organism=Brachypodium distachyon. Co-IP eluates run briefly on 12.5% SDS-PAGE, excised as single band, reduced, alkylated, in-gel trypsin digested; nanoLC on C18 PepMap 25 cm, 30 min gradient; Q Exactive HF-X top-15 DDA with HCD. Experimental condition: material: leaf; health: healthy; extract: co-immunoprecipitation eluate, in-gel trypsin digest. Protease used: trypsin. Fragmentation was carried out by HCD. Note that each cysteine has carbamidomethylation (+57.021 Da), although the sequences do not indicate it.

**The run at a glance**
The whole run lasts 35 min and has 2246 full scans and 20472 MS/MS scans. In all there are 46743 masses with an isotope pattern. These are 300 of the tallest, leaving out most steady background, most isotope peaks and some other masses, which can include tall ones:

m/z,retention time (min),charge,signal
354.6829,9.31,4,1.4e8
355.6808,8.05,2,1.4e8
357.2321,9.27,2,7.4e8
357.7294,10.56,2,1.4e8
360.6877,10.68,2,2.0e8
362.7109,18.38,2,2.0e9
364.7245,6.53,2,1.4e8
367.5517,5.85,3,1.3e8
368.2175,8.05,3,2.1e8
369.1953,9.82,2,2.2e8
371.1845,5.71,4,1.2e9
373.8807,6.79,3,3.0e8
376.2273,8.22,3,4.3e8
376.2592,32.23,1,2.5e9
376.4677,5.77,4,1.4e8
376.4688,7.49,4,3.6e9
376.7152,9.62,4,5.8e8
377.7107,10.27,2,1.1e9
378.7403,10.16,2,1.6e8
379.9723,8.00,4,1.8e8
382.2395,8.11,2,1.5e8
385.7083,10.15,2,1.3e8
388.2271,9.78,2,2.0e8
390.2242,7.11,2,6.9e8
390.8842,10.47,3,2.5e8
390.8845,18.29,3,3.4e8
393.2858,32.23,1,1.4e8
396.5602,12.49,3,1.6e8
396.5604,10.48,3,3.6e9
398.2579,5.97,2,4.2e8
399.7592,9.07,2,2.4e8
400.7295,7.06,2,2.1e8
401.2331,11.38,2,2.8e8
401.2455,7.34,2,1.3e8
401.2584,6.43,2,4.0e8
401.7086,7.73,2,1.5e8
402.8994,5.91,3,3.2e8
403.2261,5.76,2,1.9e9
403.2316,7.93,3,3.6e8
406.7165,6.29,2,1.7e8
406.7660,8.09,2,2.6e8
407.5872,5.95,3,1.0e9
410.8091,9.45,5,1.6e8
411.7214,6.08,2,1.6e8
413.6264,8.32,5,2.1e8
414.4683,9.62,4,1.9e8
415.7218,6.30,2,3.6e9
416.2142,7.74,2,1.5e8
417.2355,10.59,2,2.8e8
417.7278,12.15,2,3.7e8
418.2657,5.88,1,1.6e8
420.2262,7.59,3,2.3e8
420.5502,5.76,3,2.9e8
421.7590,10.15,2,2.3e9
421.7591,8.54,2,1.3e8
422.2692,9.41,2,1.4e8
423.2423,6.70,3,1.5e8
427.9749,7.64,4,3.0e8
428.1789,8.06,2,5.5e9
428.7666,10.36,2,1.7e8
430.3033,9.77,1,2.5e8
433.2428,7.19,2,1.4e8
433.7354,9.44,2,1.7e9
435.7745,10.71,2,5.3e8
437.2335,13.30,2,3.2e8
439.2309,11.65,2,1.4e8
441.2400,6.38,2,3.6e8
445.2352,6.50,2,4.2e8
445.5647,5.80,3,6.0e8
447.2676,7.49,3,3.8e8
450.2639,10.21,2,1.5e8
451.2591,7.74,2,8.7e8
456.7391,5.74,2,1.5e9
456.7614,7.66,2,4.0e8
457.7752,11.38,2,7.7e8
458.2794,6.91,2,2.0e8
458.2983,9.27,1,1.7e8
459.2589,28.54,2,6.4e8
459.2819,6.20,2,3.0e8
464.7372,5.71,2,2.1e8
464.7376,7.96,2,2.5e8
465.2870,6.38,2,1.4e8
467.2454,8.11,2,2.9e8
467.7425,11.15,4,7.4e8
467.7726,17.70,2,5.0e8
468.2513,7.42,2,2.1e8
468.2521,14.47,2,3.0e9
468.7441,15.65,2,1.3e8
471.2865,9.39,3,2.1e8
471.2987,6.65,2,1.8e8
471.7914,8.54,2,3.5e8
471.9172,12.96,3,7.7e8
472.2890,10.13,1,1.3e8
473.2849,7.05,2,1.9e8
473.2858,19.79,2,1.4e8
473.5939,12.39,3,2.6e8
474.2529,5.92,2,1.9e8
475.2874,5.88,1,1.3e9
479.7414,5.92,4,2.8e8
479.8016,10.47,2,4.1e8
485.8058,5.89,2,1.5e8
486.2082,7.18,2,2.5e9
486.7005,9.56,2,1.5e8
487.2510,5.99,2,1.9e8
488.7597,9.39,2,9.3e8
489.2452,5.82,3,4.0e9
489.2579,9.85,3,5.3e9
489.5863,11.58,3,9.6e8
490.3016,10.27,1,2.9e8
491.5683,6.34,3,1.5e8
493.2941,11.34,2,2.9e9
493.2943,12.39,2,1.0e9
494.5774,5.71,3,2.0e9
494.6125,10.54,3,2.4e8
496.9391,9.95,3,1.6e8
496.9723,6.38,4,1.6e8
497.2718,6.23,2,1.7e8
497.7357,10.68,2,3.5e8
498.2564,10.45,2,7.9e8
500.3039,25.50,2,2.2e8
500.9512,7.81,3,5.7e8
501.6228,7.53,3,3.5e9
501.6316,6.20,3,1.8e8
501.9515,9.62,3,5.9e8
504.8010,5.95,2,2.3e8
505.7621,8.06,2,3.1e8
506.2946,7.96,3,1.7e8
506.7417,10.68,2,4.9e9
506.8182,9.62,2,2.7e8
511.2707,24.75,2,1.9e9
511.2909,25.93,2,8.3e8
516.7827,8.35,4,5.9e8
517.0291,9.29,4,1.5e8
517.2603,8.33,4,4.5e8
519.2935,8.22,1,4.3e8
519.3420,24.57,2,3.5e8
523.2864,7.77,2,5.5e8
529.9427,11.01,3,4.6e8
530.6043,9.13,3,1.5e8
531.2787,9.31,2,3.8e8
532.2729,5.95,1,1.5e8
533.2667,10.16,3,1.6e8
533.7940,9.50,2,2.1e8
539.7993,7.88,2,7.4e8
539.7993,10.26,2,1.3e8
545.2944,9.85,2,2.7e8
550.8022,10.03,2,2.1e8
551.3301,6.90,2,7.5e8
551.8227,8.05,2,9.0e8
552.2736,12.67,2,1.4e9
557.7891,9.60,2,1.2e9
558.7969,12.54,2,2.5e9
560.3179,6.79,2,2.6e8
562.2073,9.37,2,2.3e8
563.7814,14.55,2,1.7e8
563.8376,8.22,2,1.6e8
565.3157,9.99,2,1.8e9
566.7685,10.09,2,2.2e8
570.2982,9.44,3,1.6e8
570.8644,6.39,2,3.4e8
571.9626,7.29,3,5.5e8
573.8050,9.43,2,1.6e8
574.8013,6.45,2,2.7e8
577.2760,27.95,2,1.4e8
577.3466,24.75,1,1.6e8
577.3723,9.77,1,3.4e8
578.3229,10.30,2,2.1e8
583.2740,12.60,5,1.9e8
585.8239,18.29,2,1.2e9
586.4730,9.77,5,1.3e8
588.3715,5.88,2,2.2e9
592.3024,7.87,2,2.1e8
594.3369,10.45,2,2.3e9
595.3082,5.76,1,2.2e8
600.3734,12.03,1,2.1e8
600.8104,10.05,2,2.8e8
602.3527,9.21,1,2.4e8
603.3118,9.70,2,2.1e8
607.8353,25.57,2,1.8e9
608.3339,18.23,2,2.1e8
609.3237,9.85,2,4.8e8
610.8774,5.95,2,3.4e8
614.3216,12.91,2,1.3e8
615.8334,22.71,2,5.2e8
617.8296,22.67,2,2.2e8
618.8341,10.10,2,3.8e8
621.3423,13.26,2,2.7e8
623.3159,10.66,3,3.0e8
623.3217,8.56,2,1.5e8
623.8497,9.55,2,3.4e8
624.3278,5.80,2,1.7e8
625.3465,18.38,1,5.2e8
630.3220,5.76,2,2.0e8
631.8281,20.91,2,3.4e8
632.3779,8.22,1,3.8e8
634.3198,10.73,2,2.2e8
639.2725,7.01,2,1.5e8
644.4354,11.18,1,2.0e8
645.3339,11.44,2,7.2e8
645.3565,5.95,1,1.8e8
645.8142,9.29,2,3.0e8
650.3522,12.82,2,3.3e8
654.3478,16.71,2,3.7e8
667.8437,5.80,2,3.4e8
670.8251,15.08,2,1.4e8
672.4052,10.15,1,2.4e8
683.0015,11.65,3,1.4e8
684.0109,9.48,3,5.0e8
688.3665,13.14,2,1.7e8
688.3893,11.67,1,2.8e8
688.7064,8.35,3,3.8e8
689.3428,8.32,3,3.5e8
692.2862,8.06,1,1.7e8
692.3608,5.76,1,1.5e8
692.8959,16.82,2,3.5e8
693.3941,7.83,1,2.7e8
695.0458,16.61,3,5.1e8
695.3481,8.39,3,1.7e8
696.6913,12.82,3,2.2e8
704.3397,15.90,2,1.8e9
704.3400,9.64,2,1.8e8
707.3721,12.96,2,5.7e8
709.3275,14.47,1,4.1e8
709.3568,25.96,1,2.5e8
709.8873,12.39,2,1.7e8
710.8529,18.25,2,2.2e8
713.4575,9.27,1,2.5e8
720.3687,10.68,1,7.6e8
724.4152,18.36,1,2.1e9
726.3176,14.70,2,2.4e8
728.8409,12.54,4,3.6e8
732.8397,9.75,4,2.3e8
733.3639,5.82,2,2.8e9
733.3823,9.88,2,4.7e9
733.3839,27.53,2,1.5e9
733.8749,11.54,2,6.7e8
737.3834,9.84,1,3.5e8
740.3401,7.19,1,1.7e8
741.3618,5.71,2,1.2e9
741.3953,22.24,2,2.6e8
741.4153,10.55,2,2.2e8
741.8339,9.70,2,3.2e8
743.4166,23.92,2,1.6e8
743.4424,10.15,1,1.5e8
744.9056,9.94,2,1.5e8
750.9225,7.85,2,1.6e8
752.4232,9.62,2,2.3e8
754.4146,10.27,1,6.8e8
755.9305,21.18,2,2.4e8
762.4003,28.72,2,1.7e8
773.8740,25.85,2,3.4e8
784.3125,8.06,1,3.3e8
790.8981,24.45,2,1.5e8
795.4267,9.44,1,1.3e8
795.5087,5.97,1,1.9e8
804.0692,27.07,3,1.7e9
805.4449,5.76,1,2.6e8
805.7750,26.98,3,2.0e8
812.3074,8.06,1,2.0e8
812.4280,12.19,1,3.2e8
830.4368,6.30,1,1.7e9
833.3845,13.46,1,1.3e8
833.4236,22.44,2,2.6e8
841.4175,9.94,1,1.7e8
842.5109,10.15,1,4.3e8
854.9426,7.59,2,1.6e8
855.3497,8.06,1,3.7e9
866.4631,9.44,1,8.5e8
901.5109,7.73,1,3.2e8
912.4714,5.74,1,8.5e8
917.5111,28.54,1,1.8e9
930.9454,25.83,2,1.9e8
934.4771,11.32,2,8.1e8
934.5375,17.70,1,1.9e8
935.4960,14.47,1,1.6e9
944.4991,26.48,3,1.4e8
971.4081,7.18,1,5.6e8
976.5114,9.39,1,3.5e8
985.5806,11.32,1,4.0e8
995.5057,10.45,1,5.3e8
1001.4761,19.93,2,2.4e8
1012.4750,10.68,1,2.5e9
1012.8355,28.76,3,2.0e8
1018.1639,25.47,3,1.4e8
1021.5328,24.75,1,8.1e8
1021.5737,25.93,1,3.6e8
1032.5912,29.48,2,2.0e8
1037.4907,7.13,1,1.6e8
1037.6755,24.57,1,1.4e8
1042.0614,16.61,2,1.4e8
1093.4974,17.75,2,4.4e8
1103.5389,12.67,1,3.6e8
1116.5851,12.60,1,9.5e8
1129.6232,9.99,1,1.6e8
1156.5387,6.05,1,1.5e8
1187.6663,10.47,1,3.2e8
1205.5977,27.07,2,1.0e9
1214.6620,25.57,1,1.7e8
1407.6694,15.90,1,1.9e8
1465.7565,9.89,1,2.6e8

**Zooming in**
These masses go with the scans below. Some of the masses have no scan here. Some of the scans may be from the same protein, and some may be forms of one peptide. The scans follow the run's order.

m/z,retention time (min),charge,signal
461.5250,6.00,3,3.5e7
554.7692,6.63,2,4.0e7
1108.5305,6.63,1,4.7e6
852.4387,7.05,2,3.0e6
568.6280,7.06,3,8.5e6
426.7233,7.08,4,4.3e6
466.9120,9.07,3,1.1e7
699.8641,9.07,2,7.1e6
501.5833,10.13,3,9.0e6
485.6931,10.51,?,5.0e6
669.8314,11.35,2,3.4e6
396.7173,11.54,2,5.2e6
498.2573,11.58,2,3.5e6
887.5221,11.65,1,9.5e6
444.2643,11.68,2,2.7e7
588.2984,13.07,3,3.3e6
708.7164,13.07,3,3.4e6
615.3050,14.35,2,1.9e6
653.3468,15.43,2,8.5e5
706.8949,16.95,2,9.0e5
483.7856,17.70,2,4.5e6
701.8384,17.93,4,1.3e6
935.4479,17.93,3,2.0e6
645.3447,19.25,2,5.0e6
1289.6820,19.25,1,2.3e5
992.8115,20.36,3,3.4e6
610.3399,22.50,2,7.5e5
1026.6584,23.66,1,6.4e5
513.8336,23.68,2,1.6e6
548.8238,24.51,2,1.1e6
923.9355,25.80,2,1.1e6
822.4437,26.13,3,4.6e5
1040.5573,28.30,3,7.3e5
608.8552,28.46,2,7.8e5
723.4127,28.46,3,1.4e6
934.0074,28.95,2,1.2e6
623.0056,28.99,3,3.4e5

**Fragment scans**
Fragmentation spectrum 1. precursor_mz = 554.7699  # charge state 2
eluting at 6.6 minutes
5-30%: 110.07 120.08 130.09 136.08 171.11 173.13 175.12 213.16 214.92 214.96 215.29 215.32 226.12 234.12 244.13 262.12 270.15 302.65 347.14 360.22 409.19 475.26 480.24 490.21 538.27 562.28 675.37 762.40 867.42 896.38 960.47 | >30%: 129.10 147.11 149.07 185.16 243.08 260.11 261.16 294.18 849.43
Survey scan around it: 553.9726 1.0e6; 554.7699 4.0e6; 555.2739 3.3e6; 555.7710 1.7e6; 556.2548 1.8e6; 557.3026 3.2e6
Fragment matches: y1-H2O at 129.10, y1-NH3 at 130.09, y1 at 147.11, b2-NH3 at 243.08, y2-NH3 at 244.13, b2 at 260.11, y2 at 261.16, b3 at 347.14, y3 at 360.22, y4 at 475.26, y9-H2O 2+ at 480.24, y5 at 562.28, y6 at 675.37, y7 at 762.40, y8 at 849.43, y9-NH3 at 960.47
Candidates, best first:
* MQSSLSDVNK [confident, 99%]

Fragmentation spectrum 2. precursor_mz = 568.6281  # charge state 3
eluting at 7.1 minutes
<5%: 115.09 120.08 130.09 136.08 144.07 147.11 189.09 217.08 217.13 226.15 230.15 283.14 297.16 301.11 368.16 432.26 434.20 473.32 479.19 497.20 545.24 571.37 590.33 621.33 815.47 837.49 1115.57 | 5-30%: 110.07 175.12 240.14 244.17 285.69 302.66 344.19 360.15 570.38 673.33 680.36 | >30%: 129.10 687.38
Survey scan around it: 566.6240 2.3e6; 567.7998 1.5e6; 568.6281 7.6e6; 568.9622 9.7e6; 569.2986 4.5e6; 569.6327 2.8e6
Fragment matches: immonium F at 120.08, y1 at 175.12, a2 at 189.09, b2 at 217.08, int. DGQ at 301.11, y7 2+ at 344.19, int. PFD at 360.15, y4 at 432.26, int. PFDGQ at 545.24, y6 at 590.33, int. PFDGQK at 673.33, y13 2+ at 680.36, y7 at 687.38, y8 at 815.47, y11 at 1115.57
Candidates, best first:
* DTKPFDGQKPGTSGLR [confident, 99%]

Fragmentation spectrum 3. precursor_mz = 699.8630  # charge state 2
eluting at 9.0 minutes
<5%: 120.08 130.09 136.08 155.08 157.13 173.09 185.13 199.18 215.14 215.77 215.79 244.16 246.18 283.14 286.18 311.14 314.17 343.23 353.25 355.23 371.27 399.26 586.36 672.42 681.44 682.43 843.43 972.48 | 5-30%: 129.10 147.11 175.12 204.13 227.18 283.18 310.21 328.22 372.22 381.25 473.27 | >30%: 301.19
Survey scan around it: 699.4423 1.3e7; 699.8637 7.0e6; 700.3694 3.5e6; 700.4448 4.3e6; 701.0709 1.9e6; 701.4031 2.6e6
Fragment matches: y1-H2O at 129.10, y1-NH3 at 130.09, y1 at 147.11, a2 at 157.13, b2 at 185.13, y2 at 246.18, a3 at 286.18, b3 at 314.17, y7 at 843.43, y8 at 972.48
Candidates, best first:
* ALEIEPDNRDVK [fairly confident, 90%]

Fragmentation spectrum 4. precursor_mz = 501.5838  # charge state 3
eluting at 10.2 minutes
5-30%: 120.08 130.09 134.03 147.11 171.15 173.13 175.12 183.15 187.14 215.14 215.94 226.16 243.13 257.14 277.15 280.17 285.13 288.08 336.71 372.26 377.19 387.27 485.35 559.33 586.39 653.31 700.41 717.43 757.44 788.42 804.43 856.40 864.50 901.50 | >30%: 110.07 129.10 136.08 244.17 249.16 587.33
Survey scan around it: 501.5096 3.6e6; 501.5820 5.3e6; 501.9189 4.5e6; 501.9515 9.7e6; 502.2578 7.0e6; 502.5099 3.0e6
Fragment matches: y1-H2O at 129.10, y1-NH3 at 130.09, immonium Y at 136.08, y1 at 147.11, a2 at 249.16, b2 at 277.15, y7 at 856.40
Candidates, best first:
* IYIEQYEKDSSK [fairly confident, 90%]

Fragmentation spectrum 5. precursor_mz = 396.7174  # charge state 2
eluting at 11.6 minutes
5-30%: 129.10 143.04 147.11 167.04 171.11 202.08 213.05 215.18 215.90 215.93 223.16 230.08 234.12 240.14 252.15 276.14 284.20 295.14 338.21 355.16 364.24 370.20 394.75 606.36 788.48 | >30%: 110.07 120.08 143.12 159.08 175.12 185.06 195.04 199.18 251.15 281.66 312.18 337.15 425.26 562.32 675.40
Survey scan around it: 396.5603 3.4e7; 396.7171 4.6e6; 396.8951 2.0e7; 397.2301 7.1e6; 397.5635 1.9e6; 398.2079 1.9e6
Fragment matches: immonium F at 120.08, y1-H2O at 129.10, y1 at 147.11, a2 at 159.08, y5 at 606.36
Candidates, best first:
* DAFQLAK [doubtful, 25%]
* GATHLHR with an M+1 precursor [doubtful, 20%]

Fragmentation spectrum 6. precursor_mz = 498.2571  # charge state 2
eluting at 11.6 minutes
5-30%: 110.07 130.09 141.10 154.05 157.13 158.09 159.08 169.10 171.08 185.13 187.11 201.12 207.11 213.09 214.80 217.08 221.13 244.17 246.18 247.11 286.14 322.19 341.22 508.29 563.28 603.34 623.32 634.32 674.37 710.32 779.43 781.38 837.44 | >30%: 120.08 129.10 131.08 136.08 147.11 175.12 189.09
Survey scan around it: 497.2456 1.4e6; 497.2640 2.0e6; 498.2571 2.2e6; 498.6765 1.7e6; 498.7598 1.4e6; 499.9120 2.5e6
Fragment matches: immonium F at 120.08, y1-H2O at 129.10, y1-NH3 at 130.09, y1 at 147.11, a2 at 189.09, b2 at 217.08, y2 at 246.18, int. EGV at 286.14, y7 at 779.43
Candidates, best first:
* SEGVEFTVK [tentative, 55%]

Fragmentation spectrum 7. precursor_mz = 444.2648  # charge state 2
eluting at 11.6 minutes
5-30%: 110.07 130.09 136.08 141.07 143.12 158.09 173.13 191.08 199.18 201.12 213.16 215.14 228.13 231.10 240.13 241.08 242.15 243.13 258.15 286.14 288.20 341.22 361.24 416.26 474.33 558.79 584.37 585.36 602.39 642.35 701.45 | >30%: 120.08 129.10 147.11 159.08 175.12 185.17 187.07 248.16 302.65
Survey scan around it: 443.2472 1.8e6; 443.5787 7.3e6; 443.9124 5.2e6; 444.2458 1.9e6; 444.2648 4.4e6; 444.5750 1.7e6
Fragment matches: y1-H2O at 129.10, y1-NH3 at 130.09, y1 at 147.11, a2 at 159.08, b2 at 187.07, y2 at 248.16, a3 at 258.15, b3 at 286.14, int. VQI at 341.22, y3 at 361.24, y4 at 474.33, y5-H2O at 584.37, y5-NH3 at 585.36, y5 at 602.39, y6 at 701.45
Candidates, best first:
* DAVQIITK [confident, 99%]

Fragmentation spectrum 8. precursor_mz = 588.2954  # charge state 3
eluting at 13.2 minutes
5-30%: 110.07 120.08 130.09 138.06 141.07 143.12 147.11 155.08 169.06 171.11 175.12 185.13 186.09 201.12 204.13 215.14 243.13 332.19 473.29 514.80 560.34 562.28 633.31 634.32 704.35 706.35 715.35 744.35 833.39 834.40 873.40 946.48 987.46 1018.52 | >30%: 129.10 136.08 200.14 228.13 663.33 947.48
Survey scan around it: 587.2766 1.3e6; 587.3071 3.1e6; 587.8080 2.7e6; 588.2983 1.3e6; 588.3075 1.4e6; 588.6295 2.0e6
Fragment matches: y1-H2O at 129.10, y1-NH3 at 130.09, y1 at 147.11, b2-NH3 at 169.06, b2 at 186.09, y2 at 204.13, y3 at 332.19, y5 at 562.28, y6 at 663.33, b9 at 987.46
Candidates, best first:
* ANMDKLAENITTEQGK [confident, 99%]

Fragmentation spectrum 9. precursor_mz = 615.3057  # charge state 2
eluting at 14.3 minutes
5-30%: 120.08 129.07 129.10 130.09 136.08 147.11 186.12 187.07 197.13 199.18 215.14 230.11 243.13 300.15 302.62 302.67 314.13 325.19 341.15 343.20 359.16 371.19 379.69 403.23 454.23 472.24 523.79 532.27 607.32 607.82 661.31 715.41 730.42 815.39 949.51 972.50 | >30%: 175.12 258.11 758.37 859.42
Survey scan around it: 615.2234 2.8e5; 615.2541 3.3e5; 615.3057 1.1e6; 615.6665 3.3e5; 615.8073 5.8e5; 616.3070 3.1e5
Fragment matches: b2 at 129.07, y1 at 175.12, int. GE at 187.07, int. LT-H2O at 197.13, int. LT at 215.14, a3 at 230.11, int. EL at 243.13, b3 at 258.11, int. GEL at 300.15, a4 at 343.20, b4 at 371.19, y6 2+ at 379.69, y3 at 403.23, b5-H2O at 454.23, b5 at 472.24, y4 at 532.27, y5 at 661.31, y6 at 758.37, y7 at 859.42, y8 at 972.50
Candidates, best first:
* AGELTPEELDR [confident, 99%]

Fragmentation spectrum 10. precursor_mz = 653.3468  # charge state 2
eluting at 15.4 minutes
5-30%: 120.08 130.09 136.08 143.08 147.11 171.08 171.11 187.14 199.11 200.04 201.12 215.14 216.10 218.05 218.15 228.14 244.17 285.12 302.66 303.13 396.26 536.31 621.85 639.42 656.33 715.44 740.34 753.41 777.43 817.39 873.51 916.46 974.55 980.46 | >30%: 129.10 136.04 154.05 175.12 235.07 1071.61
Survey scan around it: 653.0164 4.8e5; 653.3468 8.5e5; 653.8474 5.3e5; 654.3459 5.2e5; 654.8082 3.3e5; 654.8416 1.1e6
Fragment matches: y1-H2O at 129.10, y1-NH3 at 130.09, y1 at 147.11, b2-CH4SO at 171.08, y2-NH3 at 201.12, y2 at 218.15, b2 at 235.07, y11 2+ at 536.31, y7 at 715.44, y9 at 873.51, y10 at 974.55, y11 at 1071.61
Candidates, best first:
* SM[Oxidation]PTSAALDVVAK [fairly confident, 90%]

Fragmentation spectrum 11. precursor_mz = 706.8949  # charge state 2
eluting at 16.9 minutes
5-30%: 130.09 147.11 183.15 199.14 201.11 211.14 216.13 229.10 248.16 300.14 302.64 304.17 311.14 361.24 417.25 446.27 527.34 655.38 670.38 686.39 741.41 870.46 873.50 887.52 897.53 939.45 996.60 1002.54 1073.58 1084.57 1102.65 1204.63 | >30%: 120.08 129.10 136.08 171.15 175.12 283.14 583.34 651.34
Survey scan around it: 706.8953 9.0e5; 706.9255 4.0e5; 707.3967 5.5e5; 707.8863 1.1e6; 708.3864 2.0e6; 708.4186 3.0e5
Compared with scan 7, this peptide measures about 525.26 Da heavier. The peaks in common include scan 7's y1, y2 and y3.
Fragment matches: immonium F at 120.08, y1-H2O at 129.10, y1-NH3 at 130.09, immonium Y at 136.08, y1 at 147.11, y2 at 248.16, a2 at 283.14, b2 at 311.14, y3 at 361.24, y8 at 887.52, b8 at 939.45, y10 at 1102.65
Candidates, best first:
* YFSKDAVQIITK [confident, 99%]

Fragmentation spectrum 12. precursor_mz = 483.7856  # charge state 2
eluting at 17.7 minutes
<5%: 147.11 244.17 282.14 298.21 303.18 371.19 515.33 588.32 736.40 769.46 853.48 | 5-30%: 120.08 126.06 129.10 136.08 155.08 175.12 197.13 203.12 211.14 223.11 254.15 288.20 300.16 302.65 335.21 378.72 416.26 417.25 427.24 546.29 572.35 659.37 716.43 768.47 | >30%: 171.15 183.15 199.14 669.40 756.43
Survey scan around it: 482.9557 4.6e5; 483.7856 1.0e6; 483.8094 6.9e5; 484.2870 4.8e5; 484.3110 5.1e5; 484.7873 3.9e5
Fragment matches: y1 at 175.12, a2 at 183.15, b2 at 211.14, y2 at 288.20, y6 2+ at 378.72, y3 at 417.25, y7 2+ at 427.24, y4 at 546.29, y5 at 659.37, y6 at 756.43, y7 at 853.48
Candidates, best first:
* LPPIEEIR [confident, 99%]

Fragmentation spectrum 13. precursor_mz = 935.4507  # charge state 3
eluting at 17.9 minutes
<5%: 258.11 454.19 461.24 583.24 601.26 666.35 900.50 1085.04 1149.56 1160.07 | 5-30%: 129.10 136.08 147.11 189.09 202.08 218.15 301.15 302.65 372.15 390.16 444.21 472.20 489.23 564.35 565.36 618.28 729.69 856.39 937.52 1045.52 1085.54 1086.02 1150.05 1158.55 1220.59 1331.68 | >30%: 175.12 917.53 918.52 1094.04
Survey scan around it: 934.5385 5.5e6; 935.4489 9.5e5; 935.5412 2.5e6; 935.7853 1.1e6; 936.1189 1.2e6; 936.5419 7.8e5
Fragment matches: y1 at 175.12, b2 at 189.09, b3-H2O at 258.11, int. SNV at 301.15, b4-H2O at 372.15, b4 at 390.16, a5 at 461.24, b5-NH3 at 472.20, b5 at 489.23, b6-NH3 at 601.26, b6 at 618.28, y12 2+ at 666.35, y20 2+ at 1045.52, y21-H2O 2+ at 1085.04, y21-NH3 2+ at 1085.54, y21 2+ at 1094.04, y22-H2O 2+ at 1149.56, y22-NH3 2+ at 1150.05, y22 2+ at 1158.55, y12 at 1331.68
Candidates, best first:
* STSNVEPPEFGAAADGDADRNMVLGKR [fairly confident, 90%]

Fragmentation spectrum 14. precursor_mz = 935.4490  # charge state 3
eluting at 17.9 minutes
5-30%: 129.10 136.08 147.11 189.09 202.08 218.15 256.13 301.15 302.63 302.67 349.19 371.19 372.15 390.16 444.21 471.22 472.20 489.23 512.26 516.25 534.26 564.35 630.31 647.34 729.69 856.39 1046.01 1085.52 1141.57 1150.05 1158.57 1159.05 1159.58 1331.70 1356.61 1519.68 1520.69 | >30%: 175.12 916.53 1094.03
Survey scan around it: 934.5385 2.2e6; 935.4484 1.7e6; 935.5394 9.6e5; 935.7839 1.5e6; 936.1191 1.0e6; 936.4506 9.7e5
Same precursor as scan 13 and at about the same time. The peaks in common include scan 13's b2, b4, b5, y1, y12 and y21 2+.
Fragment matches: y1 at 175.12, b2 at 189.09, int. SNV at 301.15, b4-H2O at 372.15, b4 at 390.16, b5-H2O at 471.22, b5-NH3 at 472.20, b5 at 489.23, y21-NH3 2+ at 1085.52, y21 2+ at 1094.03, y22-NH3 2+ at 1150.05, y12 at 1331.70
Candidates, best first:
* STSNVEPPEFGAAADGDADRNMVLGKR [tentative, 60%]

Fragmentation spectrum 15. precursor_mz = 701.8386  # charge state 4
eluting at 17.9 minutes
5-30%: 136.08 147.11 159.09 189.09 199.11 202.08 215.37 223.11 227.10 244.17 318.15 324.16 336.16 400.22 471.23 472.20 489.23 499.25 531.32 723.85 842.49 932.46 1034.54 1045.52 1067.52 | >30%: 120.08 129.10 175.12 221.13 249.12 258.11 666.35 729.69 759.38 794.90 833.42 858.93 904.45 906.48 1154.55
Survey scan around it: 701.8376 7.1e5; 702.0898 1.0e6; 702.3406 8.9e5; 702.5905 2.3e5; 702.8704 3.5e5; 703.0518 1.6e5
Same neutral mass as scan 13, at another charge and at about the same time. Shared peaks include scan 13's b2, b5, y1, y12 2+ and y20 2+.
Fragment matches: immonium F at 120.08, y1 at 175.12, b2 at 189.09, int. EP-CO at 199.11, int. SN at 202.08, int. EP at 227.10, b3-H2O at 258.11, int. EPP at 324.16, b5-H2O at 471.23, b5-NH3 at 472.20, b5 at 489.23, y12 2+ at 666.35, y13 2+ at 723.85, y21 3+ at 729.69, y14 2+ at 759.38, y15 2+ at 794.90, y17 2+ at 858.93, y18 2+ at 932.46, y20 2+ at 1045.52
Candidates, best first:
* STSNVEPPEFGAAADGDADRNMVLGKR [fairly confident, 90%]

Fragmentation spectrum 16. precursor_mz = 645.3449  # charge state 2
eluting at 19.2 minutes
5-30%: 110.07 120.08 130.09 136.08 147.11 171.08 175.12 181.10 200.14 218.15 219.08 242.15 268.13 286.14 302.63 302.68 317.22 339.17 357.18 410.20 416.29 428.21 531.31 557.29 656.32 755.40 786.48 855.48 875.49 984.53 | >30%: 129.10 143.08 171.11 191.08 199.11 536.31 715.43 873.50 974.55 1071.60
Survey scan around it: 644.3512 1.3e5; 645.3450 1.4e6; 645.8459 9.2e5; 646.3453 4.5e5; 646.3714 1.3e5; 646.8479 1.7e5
Against scan 10, this peptide measures about 16.00 Da lighter. Shared peaks include scan 10's y1, y2, y7, y9, y10, y11 and y11 2+.
Fragment matches: y1-H2O at 129.10, y1-NH3 at 130.09, int. AA at 143.08, y1 at 147.11, int. VA at 171.11, int. PT-H2O at 181.10, a2 at 191.08, int. PT at 199.11, y2-H2O at 200.14, y2 at 218.15, b2 at 219.08, int. PTS-H2O at 268.13, int. PTS at 286.14, y3 at 317.22, int. PTSA at 357.18, y4 at 416.29, int. PTSAA at 428.21, y5 at 531.31, y11 2+ at 536.31, y7 at 715.43, y8 at 786.48, y9 at 873.50, y10 at 974.55, y11 at 1071.60
Candidates, best first:
* SMPTSAALDVVAK [confident, 99%]

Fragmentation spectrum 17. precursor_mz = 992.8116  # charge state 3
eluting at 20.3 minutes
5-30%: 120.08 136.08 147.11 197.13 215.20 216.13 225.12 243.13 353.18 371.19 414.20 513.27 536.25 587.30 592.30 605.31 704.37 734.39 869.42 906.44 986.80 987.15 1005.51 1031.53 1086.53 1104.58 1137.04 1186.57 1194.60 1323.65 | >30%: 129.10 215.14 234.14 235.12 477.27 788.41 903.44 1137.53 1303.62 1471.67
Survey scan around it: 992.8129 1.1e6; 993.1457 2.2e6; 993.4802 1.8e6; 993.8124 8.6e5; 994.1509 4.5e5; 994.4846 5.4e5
Fragment matches: immonium F at 120.08, y1-H2O at 129.10, immonium Y at 136.08, y1 at 147.11, int. PV at 197.13, a2 at 215.14, y2-H2O at 216.13, b2-H2O at 225.12, y2 at 234.14, int. PH at 235.12, b2 at 243.13, b3-H2O at 353.18, b3 at 371.19, y5 at 477.27, int. PHVSD at 536.25, b5-H2O at 587.30, y6 at 592.30, b5 at 605.31, b6 at 704.37, y8 at 788.41, y24 3+ at 869.42, y9 at 903.44, b8 at 906.44, precursor-H2O 3+ at 986.80, precursor-NH3 3+ at 987.15, b9 at 1005.51, y10 at 1031.53, b10 at 1104.58, y21 2+ at 1137.04, y22 2+ at 1186.57, y11 at 1194.60, y24 2+ at 1303.62, y12 at 1323.65
Candidates, best first:
* EIQPHVSDVVSADEFEYKDPVDGSVSK [confident, 99%]

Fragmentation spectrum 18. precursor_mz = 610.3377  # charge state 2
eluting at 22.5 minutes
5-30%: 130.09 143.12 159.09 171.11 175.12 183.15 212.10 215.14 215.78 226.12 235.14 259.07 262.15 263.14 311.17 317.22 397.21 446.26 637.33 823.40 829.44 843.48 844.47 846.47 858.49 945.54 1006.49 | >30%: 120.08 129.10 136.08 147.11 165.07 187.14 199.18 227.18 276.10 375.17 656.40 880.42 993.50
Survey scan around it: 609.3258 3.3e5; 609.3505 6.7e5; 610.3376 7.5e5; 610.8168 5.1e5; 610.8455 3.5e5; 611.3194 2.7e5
Fragment matches: immonium F at 120.08, y1 at 175.12, a2 at 199.18, b2 at 227.18, y2 at 262.15, y5 at 637.33, y7 at 823.40, y8 at 880.42, y9 at 993.50
Candidates, best first:
* LLIGGEFVESR [confident, 99%]

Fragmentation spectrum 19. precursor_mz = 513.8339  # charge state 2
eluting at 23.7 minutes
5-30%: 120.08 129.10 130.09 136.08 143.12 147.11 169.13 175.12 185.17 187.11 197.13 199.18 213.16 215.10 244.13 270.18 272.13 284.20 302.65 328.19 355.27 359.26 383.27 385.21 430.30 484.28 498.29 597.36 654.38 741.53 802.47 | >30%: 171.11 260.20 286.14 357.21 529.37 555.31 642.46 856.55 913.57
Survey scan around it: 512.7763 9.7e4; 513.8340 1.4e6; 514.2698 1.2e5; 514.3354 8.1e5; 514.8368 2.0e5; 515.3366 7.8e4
Fragment matches: y1-H2O at 129.10, y1-NH3 at 130.09, a2 at 143.12, y1 at 147.11, b2 at 171.11, int. VI-CO at 185.17, int. DV-CO at 187.11, int. VI at 213.16, int. DV at 215.10, y2 at 260.20, int. VAV at 270.18, int. GDV at 272.13, int. IVA at 284.20, b3 at 286.14, int. DVI at 328.19, a4 at 357.21, y3 at 359.26, int. VIVA at 383.27, b4 at 385.21, y4 at 430.30, b5 at 498.29, y5 at 529.37, b6 at 597.36, y6 at 642.46, y7 at 741.53, y8 at 856.55, y9 at 913.57
Candidates, best first:
* IGDVIVAVIK [confident, 99%]

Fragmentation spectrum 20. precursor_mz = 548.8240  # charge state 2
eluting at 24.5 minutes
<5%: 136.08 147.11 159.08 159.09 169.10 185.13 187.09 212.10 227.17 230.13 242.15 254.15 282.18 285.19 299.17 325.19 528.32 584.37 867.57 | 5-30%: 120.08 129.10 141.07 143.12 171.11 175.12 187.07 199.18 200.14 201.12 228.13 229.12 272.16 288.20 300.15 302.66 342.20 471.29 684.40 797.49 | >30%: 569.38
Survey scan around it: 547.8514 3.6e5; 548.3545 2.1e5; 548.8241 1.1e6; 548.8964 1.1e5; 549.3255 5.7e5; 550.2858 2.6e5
Fragment matches: a2 at 159.08, int. PA at 169.10, y1 at 175.12, int. AL at 185.13, b2 at 187.07, int. IL-CO at 199.18, int. DI-CO at 201.12, int. IL at 227.17, int. DI at 229.12, a3 at 272.16, int. PAL at 282.18, y5 2+ at 285.19, y2 at 288.20, b3 at 300.15, int. DIL at 342.20, y5 at 569.38, y6 at 684.40, y7 at 797.49
Candidates, best first:
* ADILDPALLR [confident, 99%]

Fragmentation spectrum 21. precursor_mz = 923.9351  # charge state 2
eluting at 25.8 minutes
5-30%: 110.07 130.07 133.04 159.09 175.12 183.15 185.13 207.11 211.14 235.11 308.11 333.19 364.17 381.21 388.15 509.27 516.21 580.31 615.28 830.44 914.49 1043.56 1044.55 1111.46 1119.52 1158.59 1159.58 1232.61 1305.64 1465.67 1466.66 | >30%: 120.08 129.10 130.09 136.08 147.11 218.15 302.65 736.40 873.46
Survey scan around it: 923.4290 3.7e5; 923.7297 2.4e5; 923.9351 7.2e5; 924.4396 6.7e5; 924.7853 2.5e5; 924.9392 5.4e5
Fragment matches: immonium H at 110.07, immonium F at 120.08, y1-H2O at 129.10, y1-NH3 at 130.09, immonium C(cam) at 133.04, immonium Y at 136.08, y1 at 147.11, a2 at 207.11, y2 at 218.15, b2 at 235.11, int. FC at 308.11, b3-H2O at 364.17, y3 at 381.21, y5 at 509.27, y6 at 580.31, y8 at 736.40, y9 at 873.46, y11 at 1043.56, b9 at 1111.46, y12 at 1158.59, y13 at 1305.64, y14 at 1465.67, b14 at 1466.66
Candidates, best first:
* FSFCFDGLHGVAGAYAK [confident, 99%]

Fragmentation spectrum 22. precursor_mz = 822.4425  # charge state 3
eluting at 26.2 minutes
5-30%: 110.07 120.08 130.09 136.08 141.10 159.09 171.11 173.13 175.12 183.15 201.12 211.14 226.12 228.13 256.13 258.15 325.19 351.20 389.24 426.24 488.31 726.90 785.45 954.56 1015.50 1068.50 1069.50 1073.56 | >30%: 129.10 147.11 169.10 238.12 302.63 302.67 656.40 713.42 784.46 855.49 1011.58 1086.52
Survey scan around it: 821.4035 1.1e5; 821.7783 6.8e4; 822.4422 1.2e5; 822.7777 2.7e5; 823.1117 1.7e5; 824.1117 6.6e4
Fragment matches: immonium F at 120.08, y1-H2O at 129.10, y1-NH3 at 130.09, int. PA-CO at 141.10, y1 at 147.11, int. PA at 169.10, int. VA at 171.11, int. SL-CO at 173.13, int. SL at 201.12, int. AGP at 226.12, int. GVA at 228.13, int. PAS-H2O at 238.12, int. PAS at 256.13, y2-H2O at 258.15, int. GPAV at 325.19, y3 at 389.24, int. PASLG at 426.24, y4 at 488.31, y6 at 656.40, y7 at 713.42, y8 at 784.46, y9 at 855.49, y10 at 954.56, y11 at 1011.58, b11 at 1015.50, b12-H2O at 1068.50, b12-NH3 at 1069.50, b12 at 1086.52
Candidates, best first:
* FAGPANVAESAAPASLGVAAGPAVLEK [fairly confident, 90%]

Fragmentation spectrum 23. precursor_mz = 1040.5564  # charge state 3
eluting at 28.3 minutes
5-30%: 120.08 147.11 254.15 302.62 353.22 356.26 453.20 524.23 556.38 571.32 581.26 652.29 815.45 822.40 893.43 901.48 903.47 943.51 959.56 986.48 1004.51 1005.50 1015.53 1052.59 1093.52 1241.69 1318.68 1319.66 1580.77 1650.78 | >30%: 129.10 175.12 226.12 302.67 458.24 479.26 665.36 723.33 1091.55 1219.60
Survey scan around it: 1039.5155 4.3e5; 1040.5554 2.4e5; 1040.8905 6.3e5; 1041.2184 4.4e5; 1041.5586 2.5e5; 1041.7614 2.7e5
Fragment matches: immonium F at 120.08, b2 2+ at 129.10, y1 at 175.12, int. QP at 226.12, int. ALPA at 353.22, b3 at 356.26, y4 at 458.24, b5 at 556.38, y5 at 571.32, b15 2+ at 901.48, y8 at 903.47, b8 at 959.56, y9 at 1004.51, y10 at 1091.55, y11 at 1219.60, y12 at 1318.68
Candidates, best first:
* KKVTVFQQPHYLANFVQSTFNALPADR [fairly confident, 90%]

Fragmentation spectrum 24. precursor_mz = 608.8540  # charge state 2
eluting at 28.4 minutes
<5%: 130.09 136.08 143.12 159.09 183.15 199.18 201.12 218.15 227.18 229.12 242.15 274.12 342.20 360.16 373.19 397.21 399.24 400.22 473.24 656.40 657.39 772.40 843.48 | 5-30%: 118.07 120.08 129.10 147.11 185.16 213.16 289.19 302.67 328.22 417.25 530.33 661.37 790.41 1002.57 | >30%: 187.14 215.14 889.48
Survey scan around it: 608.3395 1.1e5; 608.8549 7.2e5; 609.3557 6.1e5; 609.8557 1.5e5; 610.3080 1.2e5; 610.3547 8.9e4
Fragment matches: y1-H2O at 129.10, y1-NH3 at 130.09, y1 at 147.11, int. IV-CO at 185.16, a2 at 187.14, int. LI-CO at 199.18, y2-NH3 at 201.12, int. IV at 213.16, b2 at 215.14, y2 at 218.15, int. LI at 227.18, int. VE at 229.12, int. LQ at 242.15, y3 at 289.19, b3 at 328.22, int. IVE at 342.20, int. VEM at 360.16, int. MLQ at 373.19, y4-H2O at 399.24, y4-NH3 at 400.22, y4 at 417.25, int. IVEM at 473.24, y5 at 530.33, y6 at 661.37, y7-H2O at 772.40, y7 at 790.41, y8 at 889.48, y9 at 1002.57
Candidates, best first:
* TLIVEMLQAAK [confident, 99%]

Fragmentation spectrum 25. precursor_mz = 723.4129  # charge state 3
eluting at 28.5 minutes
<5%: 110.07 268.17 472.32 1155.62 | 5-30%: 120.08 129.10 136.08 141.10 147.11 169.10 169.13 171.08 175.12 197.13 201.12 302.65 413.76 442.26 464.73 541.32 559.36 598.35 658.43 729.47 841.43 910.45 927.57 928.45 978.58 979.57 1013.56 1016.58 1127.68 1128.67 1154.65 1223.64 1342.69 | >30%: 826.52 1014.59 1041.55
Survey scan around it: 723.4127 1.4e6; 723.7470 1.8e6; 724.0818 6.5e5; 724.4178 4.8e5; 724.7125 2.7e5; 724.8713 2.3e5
Fragment matches: b2-NH3 2+ at 120.08, int. PA-CO at 141.10, int. PA at 169.10, y1 at 175.12, int. SL at 201.12, int. PAV at 268.17, y8 2+ at 413.76, b3 at 442.26, b8 2+ at 464.73, y4 at 472.32, b4 at 541.32, y5 at 559.36, b5 at 598.35, y6 at 658.43, y7 at 729.47, y8 at 826.52, b7 at 841.43, b8-H2O at 910.45, y9 at 927.57, b8 at 928.45, a9 at 1013.56, y10 at 1014.59, b9 at 1041.55, y11 at 1127.68, b11-H2O at 1223.64
Candidates, best first:
* RVWVGQDSLLSTPAVSAIIR [confident, 99%]

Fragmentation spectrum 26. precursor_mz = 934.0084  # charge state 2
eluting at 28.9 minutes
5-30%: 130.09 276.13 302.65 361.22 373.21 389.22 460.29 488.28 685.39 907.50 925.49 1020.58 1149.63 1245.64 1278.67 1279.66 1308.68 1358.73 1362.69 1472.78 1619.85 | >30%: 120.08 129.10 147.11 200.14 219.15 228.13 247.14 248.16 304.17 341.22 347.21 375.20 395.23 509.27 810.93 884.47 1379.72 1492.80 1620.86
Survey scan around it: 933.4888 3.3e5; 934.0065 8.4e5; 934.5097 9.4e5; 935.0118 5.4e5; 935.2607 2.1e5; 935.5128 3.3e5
Fragment matches: immonium F at 120.08, y1-H2O at 129.10, y1-NH3 at 130.09, y1 at 147.11, int. LN-CO at 200.14, a2 at 219.15, int. LN at 228.13, b2 at 247.14, y2 at 248.16, int. FGA at 276.13, b3 at 304.17, a4 at 347.21, b4 at 375.20, int. FGAI at 389.22, y3 at 395.23, a5 at 460.29, b5 at 488.28, y4 at 509.27, y14 2+ at 810.93, y15 2+ at 884.47, y7 at 907.50, precursor-NH3 2+ at 925.49, y8 at 1020.58, y9 at 1149.63, b11 at 1245.64, y10 at 1278.67, b12 at 1358.73, y11-NH3 at 1362.69, y11 at 1379.72, b13 at 1472.78, y12 at 1492.80, b14 at 1619.85, y14 at 1620.86
Candidates, best first:
* VFGAITEELRELNFTK [confident, 99%]

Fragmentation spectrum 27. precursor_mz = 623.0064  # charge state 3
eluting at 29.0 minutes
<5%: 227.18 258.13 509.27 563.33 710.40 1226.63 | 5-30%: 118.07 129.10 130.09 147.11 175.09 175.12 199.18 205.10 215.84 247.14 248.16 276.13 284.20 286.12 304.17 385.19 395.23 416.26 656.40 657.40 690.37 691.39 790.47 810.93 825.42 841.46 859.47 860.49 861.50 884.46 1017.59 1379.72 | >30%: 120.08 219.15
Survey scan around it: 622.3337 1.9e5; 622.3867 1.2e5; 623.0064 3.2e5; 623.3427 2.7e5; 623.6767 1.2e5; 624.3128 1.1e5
Same neutral mass as scan 26, at another charge and at about the same time. The peaks in common include scan 26's b3, y1, y2, y3, y4, y11, y14 2+ and y15 2+.
Fragment matches: immonium F at 120.08, y1-H2O at 129.10, y1-NH3 at 130.09, y1 at 147.11, int. FG at 205.10, a2 at 219.15, b2 at 247.14, y2 at 248.16, int. FGA at 276.13, b3 at 304.17, y3 at 395.23, y4 at 509.27, y14 2+ at 810.93, y15 2+ at 884.46, y11 at 1379.72
Candidates, best first:
* VFGAITEELRELNFTK [confident, 99%]

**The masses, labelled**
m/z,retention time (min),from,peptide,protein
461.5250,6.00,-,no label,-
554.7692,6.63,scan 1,MQSSLSDVNK,"phosphoglucomutase (alpha-D-glucose-1,6-bisphosphate-dependent) (A0A0Q3JNU4)"
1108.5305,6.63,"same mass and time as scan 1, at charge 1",MQSSLSDVNK,"phosphoglucomutase (alpha-D-glucose-1,6-bisphosphate-dependent) (A0A0Q3JNU4)"
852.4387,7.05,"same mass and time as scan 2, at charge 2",DTKPFDGQKPGTSGLR,"phosphoglucomutase (alpha-D-glucose-1,6-bisphosphate-dependent) (A0A0Q3JNU4)"
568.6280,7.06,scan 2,DTKPFDGQKPGTSGLR,"phosphoglucomutase (alpha-D-glucose-1,6-bisphosphate-dependent) (A0A0Q3JNU4)"
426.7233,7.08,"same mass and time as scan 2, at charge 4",DTKPFDGQKPGTSGLR,"phosphoglucomutase (alpha-D-glucose-1,6-bisphosphate-dependent) (A0A0Q3JNU4)"
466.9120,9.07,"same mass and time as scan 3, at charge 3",ALEIEPDNRDVK,peptidylprolyl isomerase (I1I8T2)
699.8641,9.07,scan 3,ALEIEPDNRDVK,peptidylprolyl isomerase (I1I8T2)
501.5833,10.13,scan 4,IYIEQYEKDSSK,"phosphoglucomutase (alpha-D-glucose-1,6-bisphosphate-dependent) (A0A0Q3JNU4)"
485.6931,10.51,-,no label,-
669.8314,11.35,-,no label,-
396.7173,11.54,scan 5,DAFQLAK (only a guess),"AAA+ ATPase domain-containing protein (I1IDL3), if the peptide is right"
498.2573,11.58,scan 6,SEGVEFTVK (uncertain),"peptidylprolyl isomerase (I1I8T2), if the peptide is right"
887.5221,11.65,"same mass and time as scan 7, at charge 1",DAVQIITK,"phosphoglucomutase (alpha-D-glucose-1,6-bisphosphate-dependent) (A0A0Q3JNU4)"
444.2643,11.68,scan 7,DAVQIITK,"phosphoglucomutase (alpha-D-glucose-1,6-bisphosphate-dependent) (A0A0Q3JNU4)"
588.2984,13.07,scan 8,ANMDKLAENITTEQGK,methylmalonate-semialdehyde dehydrogenase (CoA acylating) (I1H2X6)
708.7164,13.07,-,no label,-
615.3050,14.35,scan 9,AGELTPEELDR,40S ribosomal protein S18 (I1GM97)
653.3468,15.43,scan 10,SM[Oxidation]PTSAALDVVAK,"phosphoglucomutase (alpha-D-glucose-1,6-bisphosphate-dependent) (A0A0Q3JNU4)"
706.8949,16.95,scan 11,YFSKDAVQIITK,"phosphoglucomutase (alpha-D-glucose-1,6-bisphosphate-dependent) (A0A0Q3JNU4)"
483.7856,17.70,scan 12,LPPIEEIR,Uncharacterized protein (I1GT57)
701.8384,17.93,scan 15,STSNVEPPEFGAAADGDADRNMVLGKR,"phosphoglucomutase (alpha-D-glucose-1,6-bisphosphate-dependent) (A0A0Q3JNU4)"
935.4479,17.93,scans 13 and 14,STSNVEPPEFGAAADGDADRNMVLGKR,"phosphoglucomutase (alpha-D-glucose-1,6-bisphosphate-dependent) (A0A0Q3JNU4)"
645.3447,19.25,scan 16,SMPTSAALDVVAK,"phosphoglucomutase (alpha-D-glucose-1,6-bisphosphate-dependent) (A0A0Q3JNU4)"
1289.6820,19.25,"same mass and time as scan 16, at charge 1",SMPTSAALDVVAK,"phosphoglucomutase (alpha-D-glucose-1,6-bisphosphate-dependent) (A0A0Q3JNU4)"
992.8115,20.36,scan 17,EIQPHVSDVVSADEFEYKDPVDGSVSK,"phosphoglucomutase (alpha-D-glucose-1,6-bisphosphate-dependent) (A0A0Q3JNU4)"
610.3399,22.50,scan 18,LLIGGEFVESR,methylmalonate-semialdehyde dehydrogenase (CoA acylating) (I1H2X6)
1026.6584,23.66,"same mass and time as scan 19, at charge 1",IGDVIVAVIK,rpl14
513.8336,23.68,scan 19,IGDVIVAVIK,rpl14
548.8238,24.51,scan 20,ADILDPALLR,AAA+ ATPase domain-containing protein (I1IDL3)
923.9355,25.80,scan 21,FSFCFDGLHGVAGAYAK,"phosphoglucomutase (alpha-D-glucose-1,6-bisphosphate-dependent) (A0A0Q3JNU4)"
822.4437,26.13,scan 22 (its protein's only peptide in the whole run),FAGPANVAESAAPASLGVAAGPAVLEK,Thioredoxin domain-containing protein (I1I551) (rests on one peptide)
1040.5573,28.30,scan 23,KKVTVFQQPHYLANFVQSTFNALPADR,"phosphoglucomutase (alpha-D-glucose-1,6-bisphosphate-dependent) (A0A0Q3JNU4)"
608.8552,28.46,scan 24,TLIVEMLQAAK,Uncharacterized protein (I1GT57)
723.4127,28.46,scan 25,RVWVGQDSLLSTPAVSAIIR,"phosphoglucomutase (alpha-D-glucose-1,6-bisphosphate-dependent) (A0A0Q3JNU4)"
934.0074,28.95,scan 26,VFGAITEELRELNFTK,rpl14
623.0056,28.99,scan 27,VFGAITEELRELNFTK,rpl14

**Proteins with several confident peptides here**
- Scans 1, 2, 4, 7, 10, 11, 13, 15, 16, 17, 21, 23 and 25: 11 peptides of phosphoglucomutase (alpha-D-glucose-1,6-bisphosphate-dependent) (LOC100841901, A0A0Q3JNU4). These scans cover residues 75-117, 131-142, 151-170, 288-304, 351-377, 410-422, 533-542, 546-572 and 602-613 of its 648 residues. Scan 14 may belong here too.
- Scans 8 and 18: 2 peptides of methylmalonate-semialdehyde dehydrogenase (CoA acylating) (LOC100822363, I1H2X6). These scans cover residues 42-52 and 114-129 of its 537 residues.
- Scans 12 and 24: 2 peptides of Uncharacterized protein (LOC100823036, I1GT57). These scans cover residues 98-105 and 326-336 of its 343 residues.
- Scans 19, 26 and 27: 2 peptides of Large ribosomal subunit protein uL14c (rpl14, B3TN86). These scans cover residues 36-45 and 99-114 of its 123 residues.